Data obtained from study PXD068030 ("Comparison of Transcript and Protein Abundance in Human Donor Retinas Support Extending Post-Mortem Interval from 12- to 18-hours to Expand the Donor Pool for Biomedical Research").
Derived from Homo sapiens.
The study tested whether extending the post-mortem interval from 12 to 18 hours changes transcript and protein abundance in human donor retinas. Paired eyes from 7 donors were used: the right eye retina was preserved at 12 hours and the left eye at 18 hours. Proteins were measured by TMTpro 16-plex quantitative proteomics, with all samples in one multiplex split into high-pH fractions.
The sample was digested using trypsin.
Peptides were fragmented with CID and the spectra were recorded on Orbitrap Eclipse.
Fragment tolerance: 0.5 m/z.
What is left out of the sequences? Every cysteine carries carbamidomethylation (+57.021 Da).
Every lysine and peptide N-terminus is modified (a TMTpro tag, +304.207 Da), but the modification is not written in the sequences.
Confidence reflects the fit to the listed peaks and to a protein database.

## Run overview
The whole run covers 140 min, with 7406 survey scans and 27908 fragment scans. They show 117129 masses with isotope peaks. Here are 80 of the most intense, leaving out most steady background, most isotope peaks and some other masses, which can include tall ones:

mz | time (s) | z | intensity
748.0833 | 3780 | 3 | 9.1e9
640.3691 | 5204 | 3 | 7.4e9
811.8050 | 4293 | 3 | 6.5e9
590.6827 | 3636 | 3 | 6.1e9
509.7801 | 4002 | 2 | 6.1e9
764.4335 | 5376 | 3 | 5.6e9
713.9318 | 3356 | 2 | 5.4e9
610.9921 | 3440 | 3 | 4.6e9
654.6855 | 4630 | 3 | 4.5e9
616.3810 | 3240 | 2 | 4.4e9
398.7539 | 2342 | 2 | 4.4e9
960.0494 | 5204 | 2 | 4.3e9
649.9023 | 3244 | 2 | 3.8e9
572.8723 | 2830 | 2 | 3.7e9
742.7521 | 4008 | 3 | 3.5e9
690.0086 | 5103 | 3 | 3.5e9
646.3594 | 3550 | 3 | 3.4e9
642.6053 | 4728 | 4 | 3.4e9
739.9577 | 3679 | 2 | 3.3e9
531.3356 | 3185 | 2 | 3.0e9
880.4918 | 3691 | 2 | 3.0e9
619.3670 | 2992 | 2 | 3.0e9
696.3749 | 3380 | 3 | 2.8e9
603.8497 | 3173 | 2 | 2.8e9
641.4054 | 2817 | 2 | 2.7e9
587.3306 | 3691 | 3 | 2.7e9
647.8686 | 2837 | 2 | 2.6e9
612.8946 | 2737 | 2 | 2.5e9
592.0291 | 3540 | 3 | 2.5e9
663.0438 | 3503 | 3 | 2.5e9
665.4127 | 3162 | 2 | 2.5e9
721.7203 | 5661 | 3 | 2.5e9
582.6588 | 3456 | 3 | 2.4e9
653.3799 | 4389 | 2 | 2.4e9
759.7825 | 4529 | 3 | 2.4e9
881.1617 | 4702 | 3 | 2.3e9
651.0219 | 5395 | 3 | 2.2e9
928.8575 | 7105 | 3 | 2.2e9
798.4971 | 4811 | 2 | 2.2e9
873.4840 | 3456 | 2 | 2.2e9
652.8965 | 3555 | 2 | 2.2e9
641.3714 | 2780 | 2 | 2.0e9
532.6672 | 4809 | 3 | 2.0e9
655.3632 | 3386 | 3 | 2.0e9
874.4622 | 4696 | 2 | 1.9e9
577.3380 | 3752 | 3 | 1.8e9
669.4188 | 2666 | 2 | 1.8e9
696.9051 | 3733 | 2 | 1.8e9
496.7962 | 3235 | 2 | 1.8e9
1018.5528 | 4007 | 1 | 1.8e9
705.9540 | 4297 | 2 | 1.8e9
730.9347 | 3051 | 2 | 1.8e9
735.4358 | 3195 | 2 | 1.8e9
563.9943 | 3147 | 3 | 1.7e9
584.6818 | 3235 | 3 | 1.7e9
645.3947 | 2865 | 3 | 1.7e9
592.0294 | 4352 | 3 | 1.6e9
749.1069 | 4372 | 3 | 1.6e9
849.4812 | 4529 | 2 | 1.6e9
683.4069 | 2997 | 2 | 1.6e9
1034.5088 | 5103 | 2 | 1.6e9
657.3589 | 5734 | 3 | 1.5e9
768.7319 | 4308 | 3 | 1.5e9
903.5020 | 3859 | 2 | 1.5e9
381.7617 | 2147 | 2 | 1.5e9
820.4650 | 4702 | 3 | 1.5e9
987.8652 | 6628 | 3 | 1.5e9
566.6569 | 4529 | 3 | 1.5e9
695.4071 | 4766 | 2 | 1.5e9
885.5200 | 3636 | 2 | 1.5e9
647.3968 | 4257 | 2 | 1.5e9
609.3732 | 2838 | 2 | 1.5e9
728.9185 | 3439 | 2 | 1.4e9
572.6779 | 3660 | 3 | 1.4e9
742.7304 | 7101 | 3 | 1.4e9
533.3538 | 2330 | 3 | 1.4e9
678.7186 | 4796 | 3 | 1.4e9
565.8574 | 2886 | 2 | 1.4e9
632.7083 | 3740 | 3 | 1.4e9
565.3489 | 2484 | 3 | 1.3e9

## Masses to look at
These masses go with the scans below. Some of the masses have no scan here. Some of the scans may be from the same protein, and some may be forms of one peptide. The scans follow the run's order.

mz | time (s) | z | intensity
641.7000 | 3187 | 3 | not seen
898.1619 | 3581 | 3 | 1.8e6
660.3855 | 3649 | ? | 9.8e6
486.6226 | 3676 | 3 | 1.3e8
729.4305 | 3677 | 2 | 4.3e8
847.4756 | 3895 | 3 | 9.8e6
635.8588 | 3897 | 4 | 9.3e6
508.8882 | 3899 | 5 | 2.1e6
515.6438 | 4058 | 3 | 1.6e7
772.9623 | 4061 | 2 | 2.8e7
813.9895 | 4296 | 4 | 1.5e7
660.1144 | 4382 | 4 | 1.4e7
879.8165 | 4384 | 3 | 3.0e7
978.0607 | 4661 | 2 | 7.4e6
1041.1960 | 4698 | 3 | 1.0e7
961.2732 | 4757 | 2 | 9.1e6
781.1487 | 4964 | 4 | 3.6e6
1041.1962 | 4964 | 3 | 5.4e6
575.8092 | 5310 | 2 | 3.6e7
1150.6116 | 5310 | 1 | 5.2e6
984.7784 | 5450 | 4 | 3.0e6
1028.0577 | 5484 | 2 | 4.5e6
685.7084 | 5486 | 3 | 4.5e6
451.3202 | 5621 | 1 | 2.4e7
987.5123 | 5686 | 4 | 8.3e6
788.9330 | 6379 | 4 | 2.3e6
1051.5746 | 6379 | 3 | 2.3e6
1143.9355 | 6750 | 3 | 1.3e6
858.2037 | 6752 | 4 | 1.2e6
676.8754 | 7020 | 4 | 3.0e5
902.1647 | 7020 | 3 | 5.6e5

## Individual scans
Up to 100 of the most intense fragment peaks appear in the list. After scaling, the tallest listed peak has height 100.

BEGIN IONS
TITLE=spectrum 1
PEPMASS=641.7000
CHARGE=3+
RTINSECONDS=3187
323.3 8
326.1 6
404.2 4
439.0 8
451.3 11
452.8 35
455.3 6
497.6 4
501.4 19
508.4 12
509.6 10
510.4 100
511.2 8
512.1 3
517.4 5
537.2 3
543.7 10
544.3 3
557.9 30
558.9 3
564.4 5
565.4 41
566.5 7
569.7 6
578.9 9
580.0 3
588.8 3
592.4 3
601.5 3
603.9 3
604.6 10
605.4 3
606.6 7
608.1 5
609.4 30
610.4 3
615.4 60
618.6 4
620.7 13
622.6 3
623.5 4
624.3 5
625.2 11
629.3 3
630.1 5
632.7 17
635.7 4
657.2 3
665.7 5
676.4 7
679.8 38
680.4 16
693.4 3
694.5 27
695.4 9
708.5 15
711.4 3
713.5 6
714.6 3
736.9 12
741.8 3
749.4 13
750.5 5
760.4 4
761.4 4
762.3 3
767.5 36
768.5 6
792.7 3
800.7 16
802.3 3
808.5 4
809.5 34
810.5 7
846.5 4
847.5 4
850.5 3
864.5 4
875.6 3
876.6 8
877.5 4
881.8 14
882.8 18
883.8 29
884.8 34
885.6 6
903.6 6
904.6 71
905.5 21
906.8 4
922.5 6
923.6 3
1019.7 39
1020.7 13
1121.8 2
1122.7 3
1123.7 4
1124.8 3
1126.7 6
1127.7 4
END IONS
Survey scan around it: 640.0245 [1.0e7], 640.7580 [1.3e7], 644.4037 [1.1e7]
Candidate sequences:
1. YPDSHLPTLGSK (80%)
2. YPDSHPLTLGSK (15%)
The peaks leave doubt about the order of one residue pair.
From: Sickle tail protein homolog (KIAA1217, Q5T5P2), if the peptide is right
Ions assigned, taking the likeliest candidate:
mz,ion
510.4,y7++
904.6,b5
565.4,b2
1019.7,y7
679.8,y10++
767.5,b4
452.8,b5++
809.5,y5
557.9,b7++
905.5,b5 isotope
501.4,y7-H2O++
680.4,b3
708.5,y4
1020.7,y7 isotope
749.4,b4-H2O
736.9,b11++
451.3,y1
578.9,y8++
810.5,y5 isotope
566.5,b2 isotope
768.5,b4 isotope
750.5,b4-H2O isotope
693.4,b10++

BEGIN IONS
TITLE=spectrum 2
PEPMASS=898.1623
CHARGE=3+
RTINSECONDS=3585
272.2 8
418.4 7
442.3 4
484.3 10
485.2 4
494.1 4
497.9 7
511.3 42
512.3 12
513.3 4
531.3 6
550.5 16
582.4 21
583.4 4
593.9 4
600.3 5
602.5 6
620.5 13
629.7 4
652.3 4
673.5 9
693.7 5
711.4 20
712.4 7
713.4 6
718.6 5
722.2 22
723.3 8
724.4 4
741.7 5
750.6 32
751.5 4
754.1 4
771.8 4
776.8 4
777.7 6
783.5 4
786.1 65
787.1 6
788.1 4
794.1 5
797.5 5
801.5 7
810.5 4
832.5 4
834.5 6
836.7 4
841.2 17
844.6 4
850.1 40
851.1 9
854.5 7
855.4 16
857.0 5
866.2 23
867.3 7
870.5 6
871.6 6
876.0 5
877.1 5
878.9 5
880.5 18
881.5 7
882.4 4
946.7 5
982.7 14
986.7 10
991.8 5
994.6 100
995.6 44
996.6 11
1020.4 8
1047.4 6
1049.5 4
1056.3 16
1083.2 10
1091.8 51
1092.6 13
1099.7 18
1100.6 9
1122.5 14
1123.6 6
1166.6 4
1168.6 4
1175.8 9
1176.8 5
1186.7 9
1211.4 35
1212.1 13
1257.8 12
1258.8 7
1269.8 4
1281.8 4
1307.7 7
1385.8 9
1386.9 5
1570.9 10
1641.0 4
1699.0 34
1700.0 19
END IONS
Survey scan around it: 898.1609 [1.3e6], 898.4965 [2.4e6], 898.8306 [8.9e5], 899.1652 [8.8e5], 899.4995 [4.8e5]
Candidate sequences:
1. ILAAQGQLSAQGGAQPSVEAPAAPR (99%)
From: Mitochondrial glutamate carrier 1 (SLC25A22, Q9H936)
Ions assigned:
mz,ion
994.6,y10
786.1,b14++
1091.8,b20++
995.6,y10 isotope
511.3,y5
850.1,b15++
1211.4,b23++
1699.0,b15
750.6,b13++
722.2,b12++
582.4,y6
711.4,y7
1700.0,b15 isotope
1099.7,b8
880.5,y9-NH3
841.2,b15-H2O++
550.5,b8++
1056.3,b19++
982.7,b18-H2O++
1122.5,y11
1257.8,b10
512.3,y5 isotope
1570.9,b14
986.7,b7
1175.8,b22++
1186.7,b9
1385.8,b11
1100.6,b8 isotope
673.5,b4
272.2,y2
712.4,y7 isotope
881.5,y9-NH3 isotope
418.4,b1
801.5,b5
1307.7,y14
1258.8,b10 isotope
497.9,y10++
531.3,b2
602.5,b3
1123.6,y11 isotope
991.8,b18++
718.6,y15++
797.5,y17++
1386.9,b11 isotope
946.7,y20++
1166.6,b22-H2O++
783.5,b5-H2O
583.4,y6 isotope
754.1,y16++
810.5,y8

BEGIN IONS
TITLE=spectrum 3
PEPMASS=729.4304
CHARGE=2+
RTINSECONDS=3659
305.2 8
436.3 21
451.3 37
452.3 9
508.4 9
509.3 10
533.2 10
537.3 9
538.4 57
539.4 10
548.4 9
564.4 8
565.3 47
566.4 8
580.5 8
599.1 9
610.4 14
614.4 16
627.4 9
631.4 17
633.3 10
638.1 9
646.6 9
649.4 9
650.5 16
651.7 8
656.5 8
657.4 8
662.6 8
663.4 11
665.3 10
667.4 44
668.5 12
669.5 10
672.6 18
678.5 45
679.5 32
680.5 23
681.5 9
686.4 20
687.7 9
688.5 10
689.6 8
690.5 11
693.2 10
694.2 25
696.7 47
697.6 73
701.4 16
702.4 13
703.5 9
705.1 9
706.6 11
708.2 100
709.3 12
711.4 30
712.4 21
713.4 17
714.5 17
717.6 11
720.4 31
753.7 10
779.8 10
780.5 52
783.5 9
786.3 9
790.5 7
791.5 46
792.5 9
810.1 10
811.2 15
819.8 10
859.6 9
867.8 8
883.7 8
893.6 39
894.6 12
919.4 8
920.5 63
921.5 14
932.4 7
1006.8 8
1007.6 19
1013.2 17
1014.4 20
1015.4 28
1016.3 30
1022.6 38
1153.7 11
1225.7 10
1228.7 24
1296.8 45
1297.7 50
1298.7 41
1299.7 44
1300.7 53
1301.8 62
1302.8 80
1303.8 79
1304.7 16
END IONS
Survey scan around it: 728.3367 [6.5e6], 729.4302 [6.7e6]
Candidate sequences:
1. MELLESK (99%)
From: Intraflagellar transport protein 74 homolog (IFT74, Q96LB3)
Ions assigned:
mz,ion
920.5,b5
538.4,y2
780.5,y4
565.3,b2
791.5,b4
678.5,b3
667.4,y3
893.6,y5
1022.6,y6
451.3,y1
720.4,precursor-H2O++
436.3,b1
1007.6,b6
650.5,a3 or y3-NH3
921.5,b5 isotope
894.6,y5 isotope
668.5,y3 isotope
539.4,y2 isotope
792.5,b4 isotope
537.3,a2
452.3,y1 isotope
649.4,y3-H2O
566.4,b2 isotope

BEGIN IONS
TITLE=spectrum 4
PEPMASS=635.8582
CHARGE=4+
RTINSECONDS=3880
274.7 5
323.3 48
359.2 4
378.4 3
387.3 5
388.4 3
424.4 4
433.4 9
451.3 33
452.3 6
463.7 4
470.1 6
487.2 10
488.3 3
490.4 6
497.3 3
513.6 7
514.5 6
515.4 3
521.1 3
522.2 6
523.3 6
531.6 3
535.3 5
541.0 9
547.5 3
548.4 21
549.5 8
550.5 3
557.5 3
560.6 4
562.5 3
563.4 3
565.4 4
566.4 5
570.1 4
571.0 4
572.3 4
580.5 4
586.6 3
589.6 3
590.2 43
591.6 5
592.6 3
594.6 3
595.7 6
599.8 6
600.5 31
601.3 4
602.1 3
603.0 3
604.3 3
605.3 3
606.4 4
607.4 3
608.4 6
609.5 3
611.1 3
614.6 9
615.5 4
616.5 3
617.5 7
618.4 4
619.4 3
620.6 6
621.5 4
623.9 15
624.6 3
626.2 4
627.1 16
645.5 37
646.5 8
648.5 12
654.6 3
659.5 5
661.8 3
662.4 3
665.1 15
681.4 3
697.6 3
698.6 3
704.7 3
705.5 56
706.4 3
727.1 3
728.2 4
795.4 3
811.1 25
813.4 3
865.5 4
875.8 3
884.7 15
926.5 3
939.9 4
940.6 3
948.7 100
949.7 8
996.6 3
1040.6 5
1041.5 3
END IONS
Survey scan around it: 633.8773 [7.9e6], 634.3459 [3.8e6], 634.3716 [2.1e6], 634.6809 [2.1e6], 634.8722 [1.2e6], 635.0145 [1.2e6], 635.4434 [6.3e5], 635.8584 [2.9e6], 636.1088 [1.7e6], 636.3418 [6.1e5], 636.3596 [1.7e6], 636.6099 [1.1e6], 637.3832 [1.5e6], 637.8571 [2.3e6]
Candidate sequences:
1. SPAGSIVHELNPNFQPPK (95%)
From: Asparagine--tRNA ligase, cytoplasmic (NARS1, O43776)
Ions assigned:
mz,ion
948.7,b15++
705.5,b11++
323.3,y3++
645.5,y3
451.3,y1
811.1,b13++
548.4,y2
884.7,b14++
648.5,b10++
433.4,y1-H2O
646.5,y3 isotope
549.5,y2 isotope
617.5,b4
452.3,y1 isotope
618.4,b4 isotope

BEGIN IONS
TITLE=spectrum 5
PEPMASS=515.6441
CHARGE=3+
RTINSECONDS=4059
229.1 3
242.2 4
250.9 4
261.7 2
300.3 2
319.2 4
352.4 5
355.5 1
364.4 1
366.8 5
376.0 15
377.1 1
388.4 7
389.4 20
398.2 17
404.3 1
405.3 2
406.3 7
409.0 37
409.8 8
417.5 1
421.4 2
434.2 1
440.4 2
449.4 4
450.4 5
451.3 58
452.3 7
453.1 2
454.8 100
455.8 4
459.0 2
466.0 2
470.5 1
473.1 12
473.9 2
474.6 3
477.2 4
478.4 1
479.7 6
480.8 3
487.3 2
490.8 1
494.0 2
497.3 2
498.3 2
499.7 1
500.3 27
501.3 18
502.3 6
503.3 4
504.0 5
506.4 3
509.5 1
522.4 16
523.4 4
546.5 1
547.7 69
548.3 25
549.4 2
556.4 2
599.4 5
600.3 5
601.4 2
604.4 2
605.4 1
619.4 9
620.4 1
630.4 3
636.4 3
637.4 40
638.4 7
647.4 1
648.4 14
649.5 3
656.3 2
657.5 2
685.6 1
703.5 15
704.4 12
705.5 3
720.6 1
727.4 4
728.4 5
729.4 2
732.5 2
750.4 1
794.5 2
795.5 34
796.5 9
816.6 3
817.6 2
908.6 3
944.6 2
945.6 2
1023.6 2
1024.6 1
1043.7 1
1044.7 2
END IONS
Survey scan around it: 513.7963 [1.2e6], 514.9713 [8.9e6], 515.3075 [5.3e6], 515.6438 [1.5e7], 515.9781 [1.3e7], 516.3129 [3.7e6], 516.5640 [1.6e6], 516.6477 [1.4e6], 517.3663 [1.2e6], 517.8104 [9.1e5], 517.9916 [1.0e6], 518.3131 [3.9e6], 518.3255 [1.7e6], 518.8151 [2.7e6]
Candidate sequences:
1. EITFLDAK (99%)
From: Inverted formin-2 (INF2, Q27J81)
Ions assigned:
mz,ion
454.8,b5++
547.7,b7++
451.3,y1
637.4,y3
795.5,b4
389.4,b4-H2O++
398.2,b4++
522.4,y2
376.0,y4++
648.4,b3
619.4,y3-H2O
796.5,b4 isotope
638.4,y3 isotope
452.3,y1 isotope
406.3,a1
523.4,y2 isotope
449.4,y5++
908.6,b5
630.4,b3-H2O
649.5,b3 isotope
1023.6,b6
1024.6,b6 isotope

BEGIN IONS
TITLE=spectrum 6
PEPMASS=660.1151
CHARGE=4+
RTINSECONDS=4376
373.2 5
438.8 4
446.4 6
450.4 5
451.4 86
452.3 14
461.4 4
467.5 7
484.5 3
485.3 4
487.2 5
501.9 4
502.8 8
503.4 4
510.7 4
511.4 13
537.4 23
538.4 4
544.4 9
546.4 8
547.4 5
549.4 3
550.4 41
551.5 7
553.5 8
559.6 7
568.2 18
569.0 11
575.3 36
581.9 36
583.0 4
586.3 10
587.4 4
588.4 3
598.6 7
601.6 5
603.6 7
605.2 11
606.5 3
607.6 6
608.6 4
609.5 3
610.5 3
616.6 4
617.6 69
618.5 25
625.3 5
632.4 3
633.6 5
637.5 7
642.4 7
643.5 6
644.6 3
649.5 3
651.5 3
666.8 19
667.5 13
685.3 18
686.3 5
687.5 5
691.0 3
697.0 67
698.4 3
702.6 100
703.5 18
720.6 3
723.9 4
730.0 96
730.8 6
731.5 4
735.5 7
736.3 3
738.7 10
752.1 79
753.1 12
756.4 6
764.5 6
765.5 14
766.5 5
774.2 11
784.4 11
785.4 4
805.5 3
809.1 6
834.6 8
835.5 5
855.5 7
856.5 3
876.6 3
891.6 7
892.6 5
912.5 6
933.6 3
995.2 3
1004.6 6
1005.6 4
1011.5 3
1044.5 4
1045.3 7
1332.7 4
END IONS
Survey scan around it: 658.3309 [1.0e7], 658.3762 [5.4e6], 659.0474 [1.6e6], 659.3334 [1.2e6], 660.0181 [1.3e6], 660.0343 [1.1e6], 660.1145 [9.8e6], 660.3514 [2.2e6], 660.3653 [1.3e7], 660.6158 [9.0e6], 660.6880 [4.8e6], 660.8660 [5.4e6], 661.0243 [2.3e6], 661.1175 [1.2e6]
Candidate sequences:
1. LAGCVAGSAAAVAVNPCDVVK (99%)
From: Mitochondrial glutamate carrier 1 (SLC25A22, Q9H936)
Ions assigned:
mz,ion
702.6,b13++
451.4,y1
752.1,b14++
617.6,b11++
550.4,y2
581.9,b10++
666.8,b12++
568.2,y7++
452.3,y1 isotope
511.4,y6++
774.2,y12++
738.7,y11++
546.4,b3
551.5,y2 isotope
764.5,y4
1332.7,b12
649.5,y3
933.6,b7
876.6,b6
805.5,b5

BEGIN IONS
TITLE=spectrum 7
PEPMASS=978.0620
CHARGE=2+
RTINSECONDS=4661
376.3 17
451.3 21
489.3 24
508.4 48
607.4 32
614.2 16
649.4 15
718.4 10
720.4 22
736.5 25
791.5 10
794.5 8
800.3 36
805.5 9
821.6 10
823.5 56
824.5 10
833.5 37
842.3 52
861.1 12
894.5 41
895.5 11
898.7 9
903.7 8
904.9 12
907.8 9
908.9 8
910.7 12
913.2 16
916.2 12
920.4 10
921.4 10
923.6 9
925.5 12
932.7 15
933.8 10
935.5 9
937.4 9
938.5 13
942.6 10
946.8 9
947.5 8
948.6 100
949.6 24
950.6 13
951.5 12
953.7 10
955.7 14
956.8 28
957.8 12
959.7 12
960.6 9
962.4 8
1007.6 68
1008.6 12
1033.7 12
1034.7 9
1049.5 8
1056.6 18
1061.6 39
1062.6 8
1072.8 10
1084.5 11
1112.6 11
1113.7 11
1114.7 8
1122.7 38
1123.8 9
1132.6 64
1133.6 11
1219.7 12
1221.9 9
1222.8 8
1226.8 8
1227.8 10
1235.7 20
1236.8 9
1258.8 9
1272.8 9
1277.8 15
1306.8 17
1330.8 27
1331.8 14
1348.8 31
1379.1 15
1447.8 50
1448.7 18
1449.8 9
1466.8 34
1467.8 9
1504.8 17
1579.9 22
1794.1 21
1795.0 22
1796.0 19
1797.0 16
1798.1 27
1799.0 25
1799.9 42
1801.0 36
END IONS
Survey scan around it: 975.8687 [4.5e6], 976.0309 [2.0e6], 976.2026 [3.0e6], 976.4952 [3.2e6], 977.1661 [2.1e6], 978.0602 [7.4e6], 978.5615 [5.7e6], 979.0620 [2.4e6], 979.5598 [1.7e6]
Candidate sequences:
1. AICALDLASEVGK (99%)
From: WD repeat-containing protein 54 (WDR54, Q9H977)
Ions assigned:
mz,ion
948.6,b6
1007.6,y7
1132.6,b8
823.5,y5
1447.8,b11
508.4,y2
894.5,y6
1061.6,b7
1122.7,y8
833.5,b5
1466.8,y11
607.4,y3
1348.8,b10
1330.8,b10-H2O
736.5,y4
949.6,b6 isotope
489.3,b2
1579.9,y12
720.4,b4
451.3,y1
1235.7,y9
1448.7,b11 isotope
1504.8,b12
376.3,b1
1306.8,y10
649.4,b3
1331.8,b10-H2O isotope
1008.6,y7 isotope
1219.7,b9
1133.6,b8 isotope
895.5,y6 isotope
824.5,y5 isotope
1467.8,y11 isotope
1123.8,y8 isotope
805.5,a5 or y5-H2O
1236.8,y9 isotope
1062.6,b7 isotope

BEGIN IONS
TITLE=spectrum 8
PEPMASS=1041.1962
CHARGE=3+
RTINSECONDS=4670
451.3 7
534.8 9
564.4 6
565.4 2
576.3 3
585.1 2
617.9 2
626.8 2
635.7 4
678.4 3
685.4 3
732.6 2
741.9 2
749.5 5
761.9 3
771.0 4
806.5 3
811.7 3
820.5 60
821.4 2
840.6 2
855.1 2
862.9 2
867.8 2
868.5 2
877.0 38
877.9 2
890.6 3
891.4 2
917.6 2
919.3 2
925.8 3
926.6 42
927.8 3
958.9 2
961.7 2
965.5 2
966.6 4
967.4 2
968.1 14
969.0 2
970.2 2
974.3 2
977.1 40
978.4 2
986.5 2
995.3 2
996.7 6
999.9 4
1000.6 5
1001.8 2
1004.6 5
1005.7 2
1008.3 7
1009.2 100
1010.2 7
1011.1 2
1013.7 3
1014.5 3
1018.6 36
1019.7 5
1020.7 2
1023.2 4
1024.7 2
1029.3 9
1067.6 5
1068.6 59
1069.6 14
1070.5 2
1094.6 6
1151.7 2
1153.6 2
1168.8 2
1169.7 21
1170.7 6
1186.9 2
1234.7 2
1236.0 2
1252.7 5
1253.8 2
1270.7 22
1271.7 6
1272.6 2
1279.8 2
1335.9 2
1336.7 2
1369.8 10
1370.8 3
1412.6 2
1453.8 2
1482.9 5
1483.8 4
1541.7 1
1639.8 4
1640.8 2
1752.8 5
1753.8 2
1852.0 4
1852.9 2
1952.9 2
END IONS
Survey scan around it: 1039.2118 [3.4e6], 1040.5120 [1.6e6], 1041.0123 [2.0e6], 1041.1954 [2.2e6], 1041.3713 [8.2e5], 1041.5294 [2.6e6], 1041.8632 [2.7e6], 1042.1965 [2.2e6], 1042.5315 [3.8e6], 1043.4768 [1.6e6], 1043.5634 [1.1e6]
Candidate sequences:
1. EMLAGCGAGTCQVIVTTPMEM(ox)LK (85%)
2. EMLAGCGAGTCQVIVTTPM(ox)EMLK (15%)
These differ only in where the modification sits.
From: Mitochondrial glutamate carrier 1 (SLC25A22, Q9H936)
Ions assigned, taking the likeliest candidate:
mz,ion
820.5,b13++
1068.6,y6
926.6,b15++
977.1,b16++
877.0,b14++
1018.6,b17-H2O++
1270.7,y8
1169.7,y7
1069.6,y6 isotope
968.1,b16-H2O++
1369.8,y9
534.8,y6++
451.3,y1
1271.7,y8 isotope
1094.6,b8
564.4,y2
1170.7,y7 isotope
1482.9,y10
749.5,b4
1752.8,b14
1852.0,b15
1639.8,b13
771.0,b12++
966.6,b6
1483.8,y10 isotope
1370.8,y9 isotope
806.5,b5
678.4,b3
685.4,y9++
761.9,b12-H2O++
741.9,y10++
1952.9,b16
1640.8,b13 isotope
1753.8,b14 isotope
840.6,y4
1852.9,b15 isotope
1412.6,b11

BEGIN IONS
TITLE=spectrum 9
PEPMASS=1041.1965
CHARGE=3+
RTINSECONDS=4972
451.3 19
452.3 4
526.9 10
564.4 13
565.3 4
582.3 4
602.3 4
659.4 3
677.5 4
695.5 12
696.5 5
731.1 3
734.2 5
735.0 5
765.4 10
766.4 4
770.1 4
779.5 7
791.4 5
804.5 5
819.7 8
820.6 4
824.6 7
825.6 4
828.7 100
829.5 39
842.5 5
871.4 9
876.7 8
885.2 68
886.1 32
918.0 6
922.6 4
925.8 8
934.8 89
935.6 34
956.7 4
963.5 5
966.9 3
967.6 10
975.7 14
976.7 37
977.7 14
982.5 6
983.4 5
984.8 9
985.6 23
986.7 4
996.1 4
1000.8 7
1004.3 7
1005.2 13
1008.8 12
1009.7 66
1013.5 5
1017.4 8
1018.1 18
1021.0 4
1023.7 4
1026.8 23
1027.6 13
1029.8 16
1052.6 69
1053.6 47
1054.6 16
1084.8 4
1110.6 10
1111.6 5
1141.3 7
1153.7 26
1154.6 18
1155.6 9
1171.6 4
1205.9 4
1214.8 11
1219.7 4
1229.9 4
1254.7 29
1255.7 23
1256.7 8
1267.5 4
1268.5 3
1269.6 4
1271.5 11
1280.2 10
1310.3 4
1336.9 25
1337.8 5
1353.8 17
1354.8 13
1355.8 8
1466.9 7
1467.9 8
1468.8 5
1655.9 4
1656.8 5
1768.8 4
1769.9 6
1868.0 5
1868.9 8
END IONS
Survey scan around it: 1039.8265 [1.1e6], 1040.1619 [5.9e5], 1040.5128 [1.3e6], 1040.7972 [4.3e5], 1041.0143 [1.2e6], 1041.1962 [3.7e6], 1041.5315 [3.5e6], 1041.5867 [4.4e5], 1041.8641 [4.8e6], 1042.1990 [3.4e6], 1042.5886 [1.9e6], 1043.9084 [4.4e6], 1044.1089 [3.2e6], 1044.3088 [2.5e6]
Candidate sequences:
1. EM(ox)LAGCGAGTCQVIVTTPMEMLK (99%)
From: Mitochondrial glutamate carrier 1 (SLC25A22, Q9H936)
Ions assigned:
mz,ion
828.7,b13++
934.8,b15++
1052.6,y6
885.2,b14++
1053.6,y6 isotope
1254.7,y8
1153.7,y7
1255.7,y8 isotope
451.3,y1
1154.6,y7 isotope
1353.8,y9
1354.8,y9 isotope
564.4,y2
695.5,y3
1271.5,y21++
1214.8,y20++
526.9,y6++
765.4,b4
1110.6,b8
984.8,b16++
824.6,y4
1466.9,y10
982.5,b6
1769.9,b14 isotope
983.4,b6 isotope
1111.6,b8 isotope
1868.0,b15
696.5,y3 isotope
1656.8,b13 isotope
452.3,y1 isotope
1768.8,b14
766.4,b4 isotope
565.3,y2 isotope
1655.9,b13
825.6,y4 isotope

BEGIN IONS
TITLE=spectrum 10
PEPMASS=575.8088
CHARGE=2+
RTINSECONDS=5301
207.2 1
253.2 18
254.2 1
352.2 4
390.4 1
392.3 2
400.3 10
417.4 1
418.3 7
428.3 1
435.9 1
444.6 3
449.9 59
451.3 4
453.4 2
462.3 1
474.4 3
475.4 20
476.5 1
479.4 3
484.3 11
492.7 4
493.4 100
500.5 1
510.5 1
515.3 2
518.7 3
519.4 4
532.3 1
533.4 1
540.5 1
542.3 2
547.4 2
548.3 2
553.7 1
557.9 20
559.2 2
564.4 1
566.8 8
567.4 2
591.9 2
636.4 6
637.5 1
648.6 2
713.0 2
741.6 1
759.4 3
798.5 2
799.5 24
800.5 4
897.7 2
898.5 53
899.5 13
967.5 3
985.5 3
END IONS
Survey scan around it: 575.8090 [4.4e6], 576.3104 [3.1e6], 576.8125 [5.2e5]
Candidate sequences:
1. SPFYVSF (99%)
From: Mitochondrial glutamate carrier 1 (SLC25A22, Q9H936)
Ions assigned:
mz,ion
898.5,b5
799.5,b4
253.2,y2
899.5,b5 isotope
566.8,precursor-H2O++
636.4,b3
352.2,y3
800.5,b4 isotope
759.4,y6
967.5,b6-H2O
985.5,b6
392.3,b1
515.3,y4
637.5,b3 isotope

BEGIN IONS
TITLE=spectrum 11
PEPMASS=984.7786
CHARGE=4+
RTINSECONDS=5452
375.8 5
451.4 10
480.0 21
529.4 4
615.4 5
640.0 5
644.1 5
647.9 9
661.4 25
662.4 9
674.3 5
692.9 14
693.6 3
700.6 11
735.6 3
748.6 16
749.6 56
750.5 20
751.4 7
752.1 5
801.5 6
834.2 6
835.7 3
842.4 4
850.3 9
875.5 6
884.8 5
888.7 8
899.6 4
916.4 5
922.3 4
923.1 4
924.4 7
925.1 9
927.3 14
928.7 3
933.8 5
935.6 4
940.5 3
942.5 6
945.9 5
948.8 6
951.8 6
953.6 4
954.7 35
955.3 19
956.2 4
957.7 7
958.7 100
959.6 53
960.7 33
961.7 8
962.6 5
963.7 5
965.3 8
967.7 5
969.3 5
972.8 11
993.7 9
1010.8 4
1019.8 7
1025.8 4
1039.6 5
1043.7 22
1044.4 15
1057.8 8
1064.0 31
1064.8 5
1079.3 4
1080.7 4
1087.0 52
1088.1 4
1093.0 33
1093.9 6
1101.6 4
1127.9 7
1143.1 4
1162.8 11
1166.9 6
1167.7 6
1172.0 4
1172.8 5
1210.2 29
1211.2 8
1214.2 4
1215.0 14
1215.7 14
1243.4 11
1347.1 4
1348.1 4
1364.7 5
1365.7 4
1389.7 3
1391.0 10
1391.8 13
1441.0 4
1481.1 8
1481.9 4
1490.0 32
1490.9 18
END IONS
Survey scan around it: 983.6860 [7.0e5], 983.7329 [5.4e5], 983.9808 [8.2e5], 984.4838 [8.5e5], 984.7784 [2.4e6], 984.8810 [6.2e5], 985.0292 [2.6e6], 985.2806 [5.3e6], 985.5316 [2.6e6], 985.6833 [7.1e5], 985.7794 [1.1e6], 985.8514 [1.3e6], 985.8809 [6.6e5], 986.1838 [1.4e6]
Candidate sequences:
1. HKS(ph)DVEIPATVTAFSFEDDTVPLSPLK (80%)
From: Gamma-adducin (ADD3, Q9UEY8), if the peptide is right
Ions assigned:
mz,ion
958.7,y6
749.6,b7++
959.6,y6 isotope
1093.0,b14++ or b24+++
1490.0,b21++
1064.0,b23+++
1210.2,b16++
661.4,y3
480.0,y6++
748.6,y4
1044.4,b14-H3PO4++
692.9,b6++
700.6,b7-H3PO4++
1162.8,b26+++ or y19-H2O++
451.4,y1
1391.0,y23++
662.4,y3 isotope
993.7,b21+++
850.3,b17+++
1057.8,y7
884.8,b11-H3PO4++
644.1,b6-H3PO4++
1441.0,b21-H3PO4++
1389.7,b19++

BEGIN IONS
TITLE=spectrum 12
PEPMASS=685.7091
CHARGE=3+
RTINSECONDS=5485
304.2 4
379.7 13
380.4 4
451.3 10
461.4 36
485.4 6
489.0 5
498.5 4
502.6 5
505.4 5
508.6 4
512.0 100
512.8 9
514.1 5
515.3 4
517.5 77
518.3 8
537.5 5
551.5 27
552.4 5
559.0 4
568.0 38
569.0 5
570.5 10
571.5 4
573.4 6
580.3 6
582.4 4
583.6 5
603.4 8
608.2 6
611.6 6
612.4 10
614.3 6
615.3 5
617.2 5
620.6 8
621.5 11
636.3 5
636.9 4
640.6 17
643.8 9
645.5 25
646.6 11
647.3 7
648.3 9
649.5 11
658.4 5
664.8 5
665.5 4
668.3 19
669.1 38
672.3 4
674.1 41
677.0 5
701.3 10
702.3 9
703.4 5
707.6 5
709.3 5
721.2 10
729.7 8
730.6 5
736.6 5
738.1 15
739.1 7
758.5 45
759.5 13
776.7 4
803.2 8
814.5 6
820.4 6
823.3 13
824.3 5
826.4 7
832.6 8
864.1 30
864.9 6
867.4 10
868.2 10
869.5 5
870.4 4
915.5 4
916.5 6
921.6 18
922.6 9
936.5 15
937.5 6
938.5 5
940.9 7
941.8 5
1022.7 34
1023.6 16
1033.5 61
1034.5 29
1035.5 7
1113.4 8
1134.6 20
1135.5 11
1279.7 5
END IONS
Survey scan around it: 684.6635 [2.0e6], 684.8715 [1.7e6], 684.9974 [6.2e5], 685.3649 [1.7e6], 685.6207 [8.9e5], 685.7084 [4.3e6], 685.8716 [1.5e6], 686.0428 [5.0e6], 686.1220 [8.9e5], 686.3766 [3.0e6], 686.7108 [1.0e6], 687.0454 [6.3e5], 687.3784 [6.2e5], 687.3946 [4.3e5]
Candidate sequences:
1. ILNLYTPLNEFEER (99%)
From: Unconventional myosin-Vb (MYO5B, Q9ULV0)
Ions assigned:
mz,ion
512.0,b6++
517.5,y8++
1033.5,y8
758.5,b4
674.1,b9++
568.0,y9++
461.4,b5++
1022.7,b6
1034.5,y8 isotope
551.5,b7-H2O++
645.5,b3
1134.6,y9
921.6,b5
1023.6,b6 isotope
936.5,y7
823.3,y6
379.7,b4++
759.5,b4 isotope
649.5,y10++
646.6,b3 isotope
1135.5,y9 isotope
922.6,b5 isotope
803.2,b11-H2O++
729.7,b10-H2O++
937.5,y7 isotope
580.3,y4
824.3,y6 isotope
709.3,y5
304.2,y2

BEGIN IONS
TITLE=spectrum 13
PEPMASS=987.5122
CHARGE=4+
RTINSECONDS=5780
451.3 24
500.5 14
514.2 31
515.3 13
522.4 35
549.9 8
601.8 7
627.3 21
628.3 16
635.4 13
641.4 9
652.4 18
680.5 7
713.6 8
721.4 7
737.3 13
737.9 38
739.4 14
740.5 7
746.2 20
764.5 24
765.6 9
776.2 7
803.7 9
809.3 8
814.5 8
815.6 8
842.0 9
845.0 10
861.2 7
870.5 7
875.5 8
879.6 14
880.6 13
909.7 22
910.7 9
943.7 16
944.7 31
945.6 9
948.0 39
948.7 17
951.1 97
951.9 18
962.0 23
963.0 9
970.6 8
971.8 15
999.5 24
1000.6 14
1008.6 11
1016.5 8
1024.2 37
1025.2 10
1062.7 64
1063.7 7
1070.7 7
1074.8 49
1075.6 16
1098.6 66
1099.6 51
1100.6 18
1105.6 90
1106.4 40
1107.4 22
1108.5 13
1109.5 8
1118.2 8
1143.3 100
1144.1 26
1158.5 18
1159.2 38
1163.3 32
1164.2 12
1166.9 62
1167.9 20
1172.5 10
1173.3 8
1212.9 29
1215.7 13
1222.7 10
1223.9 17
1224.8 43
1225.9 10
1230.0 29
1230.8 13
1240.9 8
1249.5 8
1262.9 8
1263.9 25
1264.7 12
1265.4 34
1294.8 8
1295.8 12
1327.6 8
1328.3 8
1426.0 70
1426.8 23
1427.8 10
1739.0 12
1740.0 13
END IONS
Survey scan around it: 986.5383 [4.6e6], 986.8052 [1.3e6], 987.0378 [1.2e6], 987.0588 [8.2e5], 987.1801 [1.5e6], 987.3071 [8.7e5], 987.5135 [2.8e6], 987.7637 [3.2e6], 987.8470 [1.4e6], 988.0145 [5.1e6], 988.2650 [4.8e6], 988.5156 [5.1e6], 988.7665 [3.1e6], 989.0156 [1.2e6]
Candidate sequences:
1. SFISMEVPVMVVNGKDDMHDVEDELAK (99%)
From: Gamma-adducin (ADD3, Q9UEY8)
Ions assigned:
mz,ion
1105.6,y14++
1098.6,b7
1099.6,b7 isotope
522.4,y2
999.5,b6
764.5,y4
451.3,y1
746.2,y10++
652.4,b3
879.6,y5
1000.6,b6 isotope
739.4,b4
635.4,y3
1008.6,y6
1222.7,y8
765.6,y4 isotope
1327.6,y18++
740.5,b4 isotope
680.5,y9++
721.4,b4-H2O
870.5,b5

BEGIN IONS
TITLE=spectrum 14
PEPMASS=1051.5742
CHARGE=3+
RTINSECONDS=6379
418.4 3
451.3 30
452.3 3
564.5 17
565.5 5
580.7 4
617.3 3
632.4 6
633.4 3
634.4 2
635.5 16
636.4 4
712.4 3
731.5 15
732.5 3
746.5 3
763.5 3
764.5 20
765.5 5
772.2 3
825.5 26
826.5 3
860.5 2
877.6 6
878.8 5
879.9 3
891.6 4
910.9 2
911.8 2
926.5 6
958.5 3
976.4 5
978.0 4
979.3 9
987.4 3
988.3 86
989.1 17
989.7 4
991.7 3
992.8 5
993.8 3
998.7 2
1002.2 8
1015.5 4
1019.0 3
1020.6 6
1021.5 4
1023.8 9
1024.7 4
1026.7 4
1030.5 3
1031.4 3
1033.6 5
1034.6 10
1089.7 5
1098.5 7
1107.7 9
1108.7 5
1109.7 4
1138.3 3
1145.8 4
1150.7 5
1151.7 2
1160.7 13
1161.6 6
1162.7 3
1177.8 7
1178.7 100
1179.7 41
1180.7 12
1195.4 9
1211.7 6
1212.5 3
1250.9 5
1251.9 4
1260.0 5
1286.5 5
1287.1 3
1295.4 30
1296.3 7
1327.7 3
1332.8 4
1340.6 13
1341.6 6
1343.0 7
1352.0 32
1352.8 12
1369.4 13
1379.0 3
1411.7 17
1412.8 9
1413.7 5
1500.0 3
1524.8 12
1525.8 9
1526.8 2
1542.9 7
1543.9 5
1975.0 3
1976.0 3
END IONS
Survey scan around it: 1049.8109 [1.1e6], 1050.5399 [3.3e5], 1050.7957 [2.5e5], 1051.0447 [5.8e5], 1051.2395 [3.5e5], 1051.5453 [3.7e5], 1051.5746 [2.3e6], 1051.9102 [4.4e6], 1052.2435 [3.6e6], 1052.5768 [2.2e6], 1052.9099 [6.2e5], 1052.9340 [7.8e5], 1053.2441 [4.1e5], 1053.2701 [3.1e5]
Candidate sequences:
1. LTLVCESAPGPITMDLTGDLEALK (99%)
From: Rho GDP-dissociation inhibitor 2 (ARHGDIB, P52566)
Ions assigned:
mz,ion
1178.7,b8
988.3,y16++
1179.7,b8 isotope
1352.0,b23++
1295.4,b22++
451.3,y1
764.5,y4
564.5,y2
1411.7,b11-H2O
635.5,y3
731.5,b4
1160.7,b8-H2O
1524.8,b12-H2O
1023.8,y17++
1525.8,b12-H2O isotope
979.3,y16-H2O++
1195.4,b20++
1107.7,b7
1412.8,b11-H2O isotope
1002.2,b16++
1542.9,b12
877.6,y5
1161.6,b8-H2O isotope
1211.7,y20++
632.4,b3
1020.6,b6
1108.7,b7 isotope
1150.7,y8
1089.7,b7-H2O
765.5,y4 isotope
565.5,y2 isotope
1543.9,b12 isotope
636.4,y3 isotope
891.6,b5
1332.8,b10
1021.5,b6 isotope
732.5,b4 isotope
418.4,b1
746.5,y4-H2O
1379.0,y10
633.4,b3 isotope
452.3,y1 isotope
772.2,b12++
1151.7,y8 isotope

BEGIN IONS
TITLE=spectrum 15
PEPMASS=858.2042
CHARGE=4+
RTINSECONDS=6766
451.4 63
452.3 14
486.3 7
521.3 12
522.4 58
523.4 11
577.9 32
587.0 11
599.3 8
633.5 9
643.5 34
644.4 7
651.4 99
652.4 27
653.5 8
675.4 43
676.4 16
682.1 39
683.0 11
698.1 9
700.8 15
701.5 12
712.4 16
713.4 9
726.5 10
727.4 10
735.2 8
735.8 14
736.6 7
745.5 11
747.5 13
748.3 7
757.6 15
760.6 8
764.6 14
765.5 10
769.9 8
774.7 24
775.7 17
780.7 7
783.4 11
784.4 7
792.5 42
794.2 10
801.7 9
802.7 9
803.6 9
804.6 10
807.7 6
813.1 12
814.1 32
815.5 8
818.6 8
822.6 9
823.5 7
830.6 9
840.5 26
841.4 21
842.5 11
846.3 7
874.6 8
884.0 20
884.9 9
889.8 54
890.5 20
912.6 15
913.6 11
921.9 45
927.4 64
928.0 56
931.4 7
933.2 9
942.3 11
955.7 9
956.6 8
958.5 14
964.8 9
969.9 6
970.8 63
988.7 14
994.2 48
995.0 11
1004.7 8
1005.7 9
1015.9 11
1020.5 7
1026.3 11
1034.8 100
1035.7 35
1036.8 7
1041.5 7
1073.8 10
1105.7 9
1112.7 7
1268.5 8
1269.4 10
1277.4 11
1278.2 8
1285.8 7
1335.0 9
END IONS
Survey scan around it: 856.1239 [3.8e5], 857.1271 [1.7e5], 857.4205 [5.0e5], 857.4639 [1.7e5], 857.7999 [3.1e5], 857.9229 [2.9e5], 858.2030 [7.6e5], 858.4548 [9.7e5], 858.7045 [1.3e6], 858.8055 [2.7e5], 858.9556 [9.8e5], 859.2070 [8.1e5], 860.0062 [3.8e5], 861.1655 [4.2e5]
Candidate sequences:
1. EQIPWTLIDFYDNQPCIDLIEAK (99%)
From: Unconventional myosin-Vb (MYO5B, Q9ULV0)
Ions assigned:
mz,ion
1034.8,b14++
651.4,y3
451.4,y1
970.8,b13++
522.4,y2
675.4,b3
682.1,y9++
652.4,y3 isotope
676.4,b3 isotope
958.5,b5
452.3,y1 isotope
764.6,y4
523.4,y2 isotope
1277.4,b18++
942.3,y13++
1015.9,y14++
1105.7,y7
633.5,y8++ or y3-H2O
1041.5,b6-H2O
1285.8,b8

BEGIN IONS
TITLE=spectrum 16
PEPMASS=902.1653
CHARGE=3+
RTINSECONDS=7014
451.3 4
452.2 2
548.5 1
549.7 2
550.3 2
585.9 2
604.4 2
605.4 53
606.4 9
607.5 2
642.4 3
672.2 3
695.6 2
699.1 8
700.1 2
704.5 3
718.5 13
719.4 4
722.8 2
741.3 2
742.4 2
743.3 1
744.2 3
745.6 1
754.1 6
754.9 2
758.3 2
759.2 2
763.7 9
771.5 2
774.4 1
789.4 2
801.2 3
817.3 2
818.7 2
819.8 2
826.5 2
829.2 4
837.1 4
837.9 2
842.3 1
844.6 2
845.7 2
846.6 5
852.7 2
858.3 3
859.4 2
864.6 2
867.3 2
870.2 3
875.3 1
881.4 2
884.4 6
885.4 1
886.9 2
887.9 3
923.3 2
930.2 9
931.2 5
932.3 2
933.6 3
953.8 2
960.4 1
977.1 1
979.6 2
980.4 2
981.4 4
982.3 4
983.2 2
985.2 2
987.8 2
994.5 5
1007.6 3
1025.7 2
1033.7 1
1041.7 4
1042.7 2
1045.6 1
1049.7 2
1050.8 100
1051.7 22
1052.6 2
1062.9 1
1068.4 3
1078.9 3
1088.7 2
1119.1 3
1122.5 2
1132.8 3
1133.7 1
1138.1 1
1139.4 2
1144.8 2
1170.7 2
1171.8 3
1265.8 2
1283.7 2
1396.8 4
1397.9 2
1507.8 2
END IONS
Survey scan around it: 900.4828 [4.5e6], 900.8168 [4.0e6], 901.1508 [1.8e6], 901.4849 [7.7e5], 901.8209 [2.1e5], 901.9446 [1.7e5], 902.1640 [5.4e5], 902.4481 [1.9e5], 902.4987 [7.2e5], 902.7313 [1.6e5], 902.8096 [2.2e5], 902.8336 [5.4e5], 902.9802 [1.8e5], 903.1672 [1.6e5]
Candidate sequences:
1. EDVVFLYLIEMDSQLPGK (99%)
From: Rabankyrin-5 (ANKFY1, Q9P2R3)
Ions assigned:
mz,ion
1050.8,b15++
605.4,y3
718.5,y4
606.4,y3 isotope
763.7,b10++
930.2,b13++
699.1,b9++
846.6,y5
1396.8,b9
451.3,y1
1007.6,b6
933.6,y6
1170.7,b7
1397.9,b9 isotope

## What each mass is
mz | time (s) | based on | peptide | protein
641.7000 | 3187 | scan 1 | YPDSHLPTLGSK (uncertain) | KIAA1217, if the peptide is right
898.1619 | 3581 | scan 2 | ILAAQGQLSAQGGAQPSVEAPAAPR | SLC25A22
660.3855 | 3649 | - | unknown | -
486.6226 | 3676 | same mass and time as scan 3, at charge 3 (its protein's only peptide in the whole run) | MELLESK | IFT74 (rests on one peptide)
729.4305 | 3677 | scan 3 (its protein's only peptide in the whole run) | MELLESK | IFT74 (rests on one peptide)
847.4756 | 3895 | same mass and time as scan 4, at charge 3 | SPAGSIVHELNPNFQPPK | NARS1
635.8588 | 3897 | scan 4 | SPAGSIVHELNPNFQPPK | NARS1
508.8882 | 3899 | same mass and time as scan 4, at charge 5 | SPAGSIVHELNPNFQPPK | NARS1
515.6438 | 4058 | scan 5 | EITFLDAK | INF2
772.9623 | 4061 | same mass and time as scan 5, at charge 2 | EITFLDAK | INF2
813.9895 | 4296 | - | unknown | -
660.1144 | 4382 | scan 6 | LAGCVAGSAAAVAVNPCDVVK | SLC25A22
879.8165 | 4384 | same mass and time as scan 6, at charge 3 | LAGCVAGSAAAVAVNPCDVVK | SLC25A22
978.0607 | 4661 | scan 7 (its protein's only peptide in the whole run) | AICALDLASEVGK | WDR54 (rests on one peptide)
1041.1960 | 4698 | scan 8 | EMLAGCGAGTCQVIVTTPMEM(ox)LK (site uncertain) | SLC25A22
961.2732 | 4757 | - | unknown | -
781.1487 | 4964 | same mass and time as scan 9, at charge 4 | EM(ox)LAGCGAGTCQVIVTTPMEMLK | SLC25A22
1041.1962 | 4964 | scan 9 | EM(ox)LAGCGAGTCQVIVTTPMEMLK | SLC25A22
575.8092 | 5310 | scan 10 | SPFYVSF | SLC25A22
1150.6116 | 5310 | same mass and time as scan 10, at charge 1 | SPFYVSF | SLC25A22
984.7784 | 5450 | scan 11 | HKS(ph)DVEIPATVTAFSFEDDTVPLSPLK (uncertain) | ADD3, if the peptide is right
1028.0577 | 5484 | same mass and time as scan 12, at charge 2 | ILNLYTPLNEFEER | MYO5B
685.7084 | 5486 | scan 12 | ILNLYTPLNEFEER | MYO5B
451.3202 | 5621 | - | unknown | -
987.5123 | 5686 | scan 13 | SFISMEVPVMVVNGKDDMHDVEDELAK | ADD3
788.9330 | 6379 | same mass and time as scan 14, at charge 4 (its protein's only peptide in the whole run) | LTLVCESAPGPITMDLTGDLEALK | ARHGDIB (rests on one peptide)
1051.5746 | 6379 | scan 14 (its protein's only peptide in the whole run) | LTLVCESAPGPITMDLTGDLEALK | ARHGDIB (rests on one peptide)
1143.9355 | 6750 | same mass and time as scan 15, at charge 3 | EQIPWTLIDFYDNQPCIDLIEAK | MYO5B
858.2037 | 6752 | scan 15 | EQIPWTLIDFYDNQPCIDLIEAK | MYO5B
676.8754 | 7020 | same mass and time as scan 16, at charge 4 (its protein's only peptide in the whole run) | EDVVFLYLIEMDSQLPGK | ANKFY1 (rests on one peptide)
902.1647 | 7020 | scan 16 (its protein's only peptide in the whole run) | EDVVFLYLIEMDSQLPGK | ANKFY1 (rests on one peptide)

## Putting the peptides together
- Scans 2, 6, 8, 9 and 10: 4 peptides of Mitochondrial glutamate carrier 1 (SLC25A22, Q9H936). These scans cover residues 106-128, 143-167 and 223-250 of its 323 residues.
- Scans 12 and 15: 2 peptides of Unconventional myosin-Vb (MYO5B, Q9ULV0). These scans cover residues 481-503 and 1775-1788 of its 1848 residues.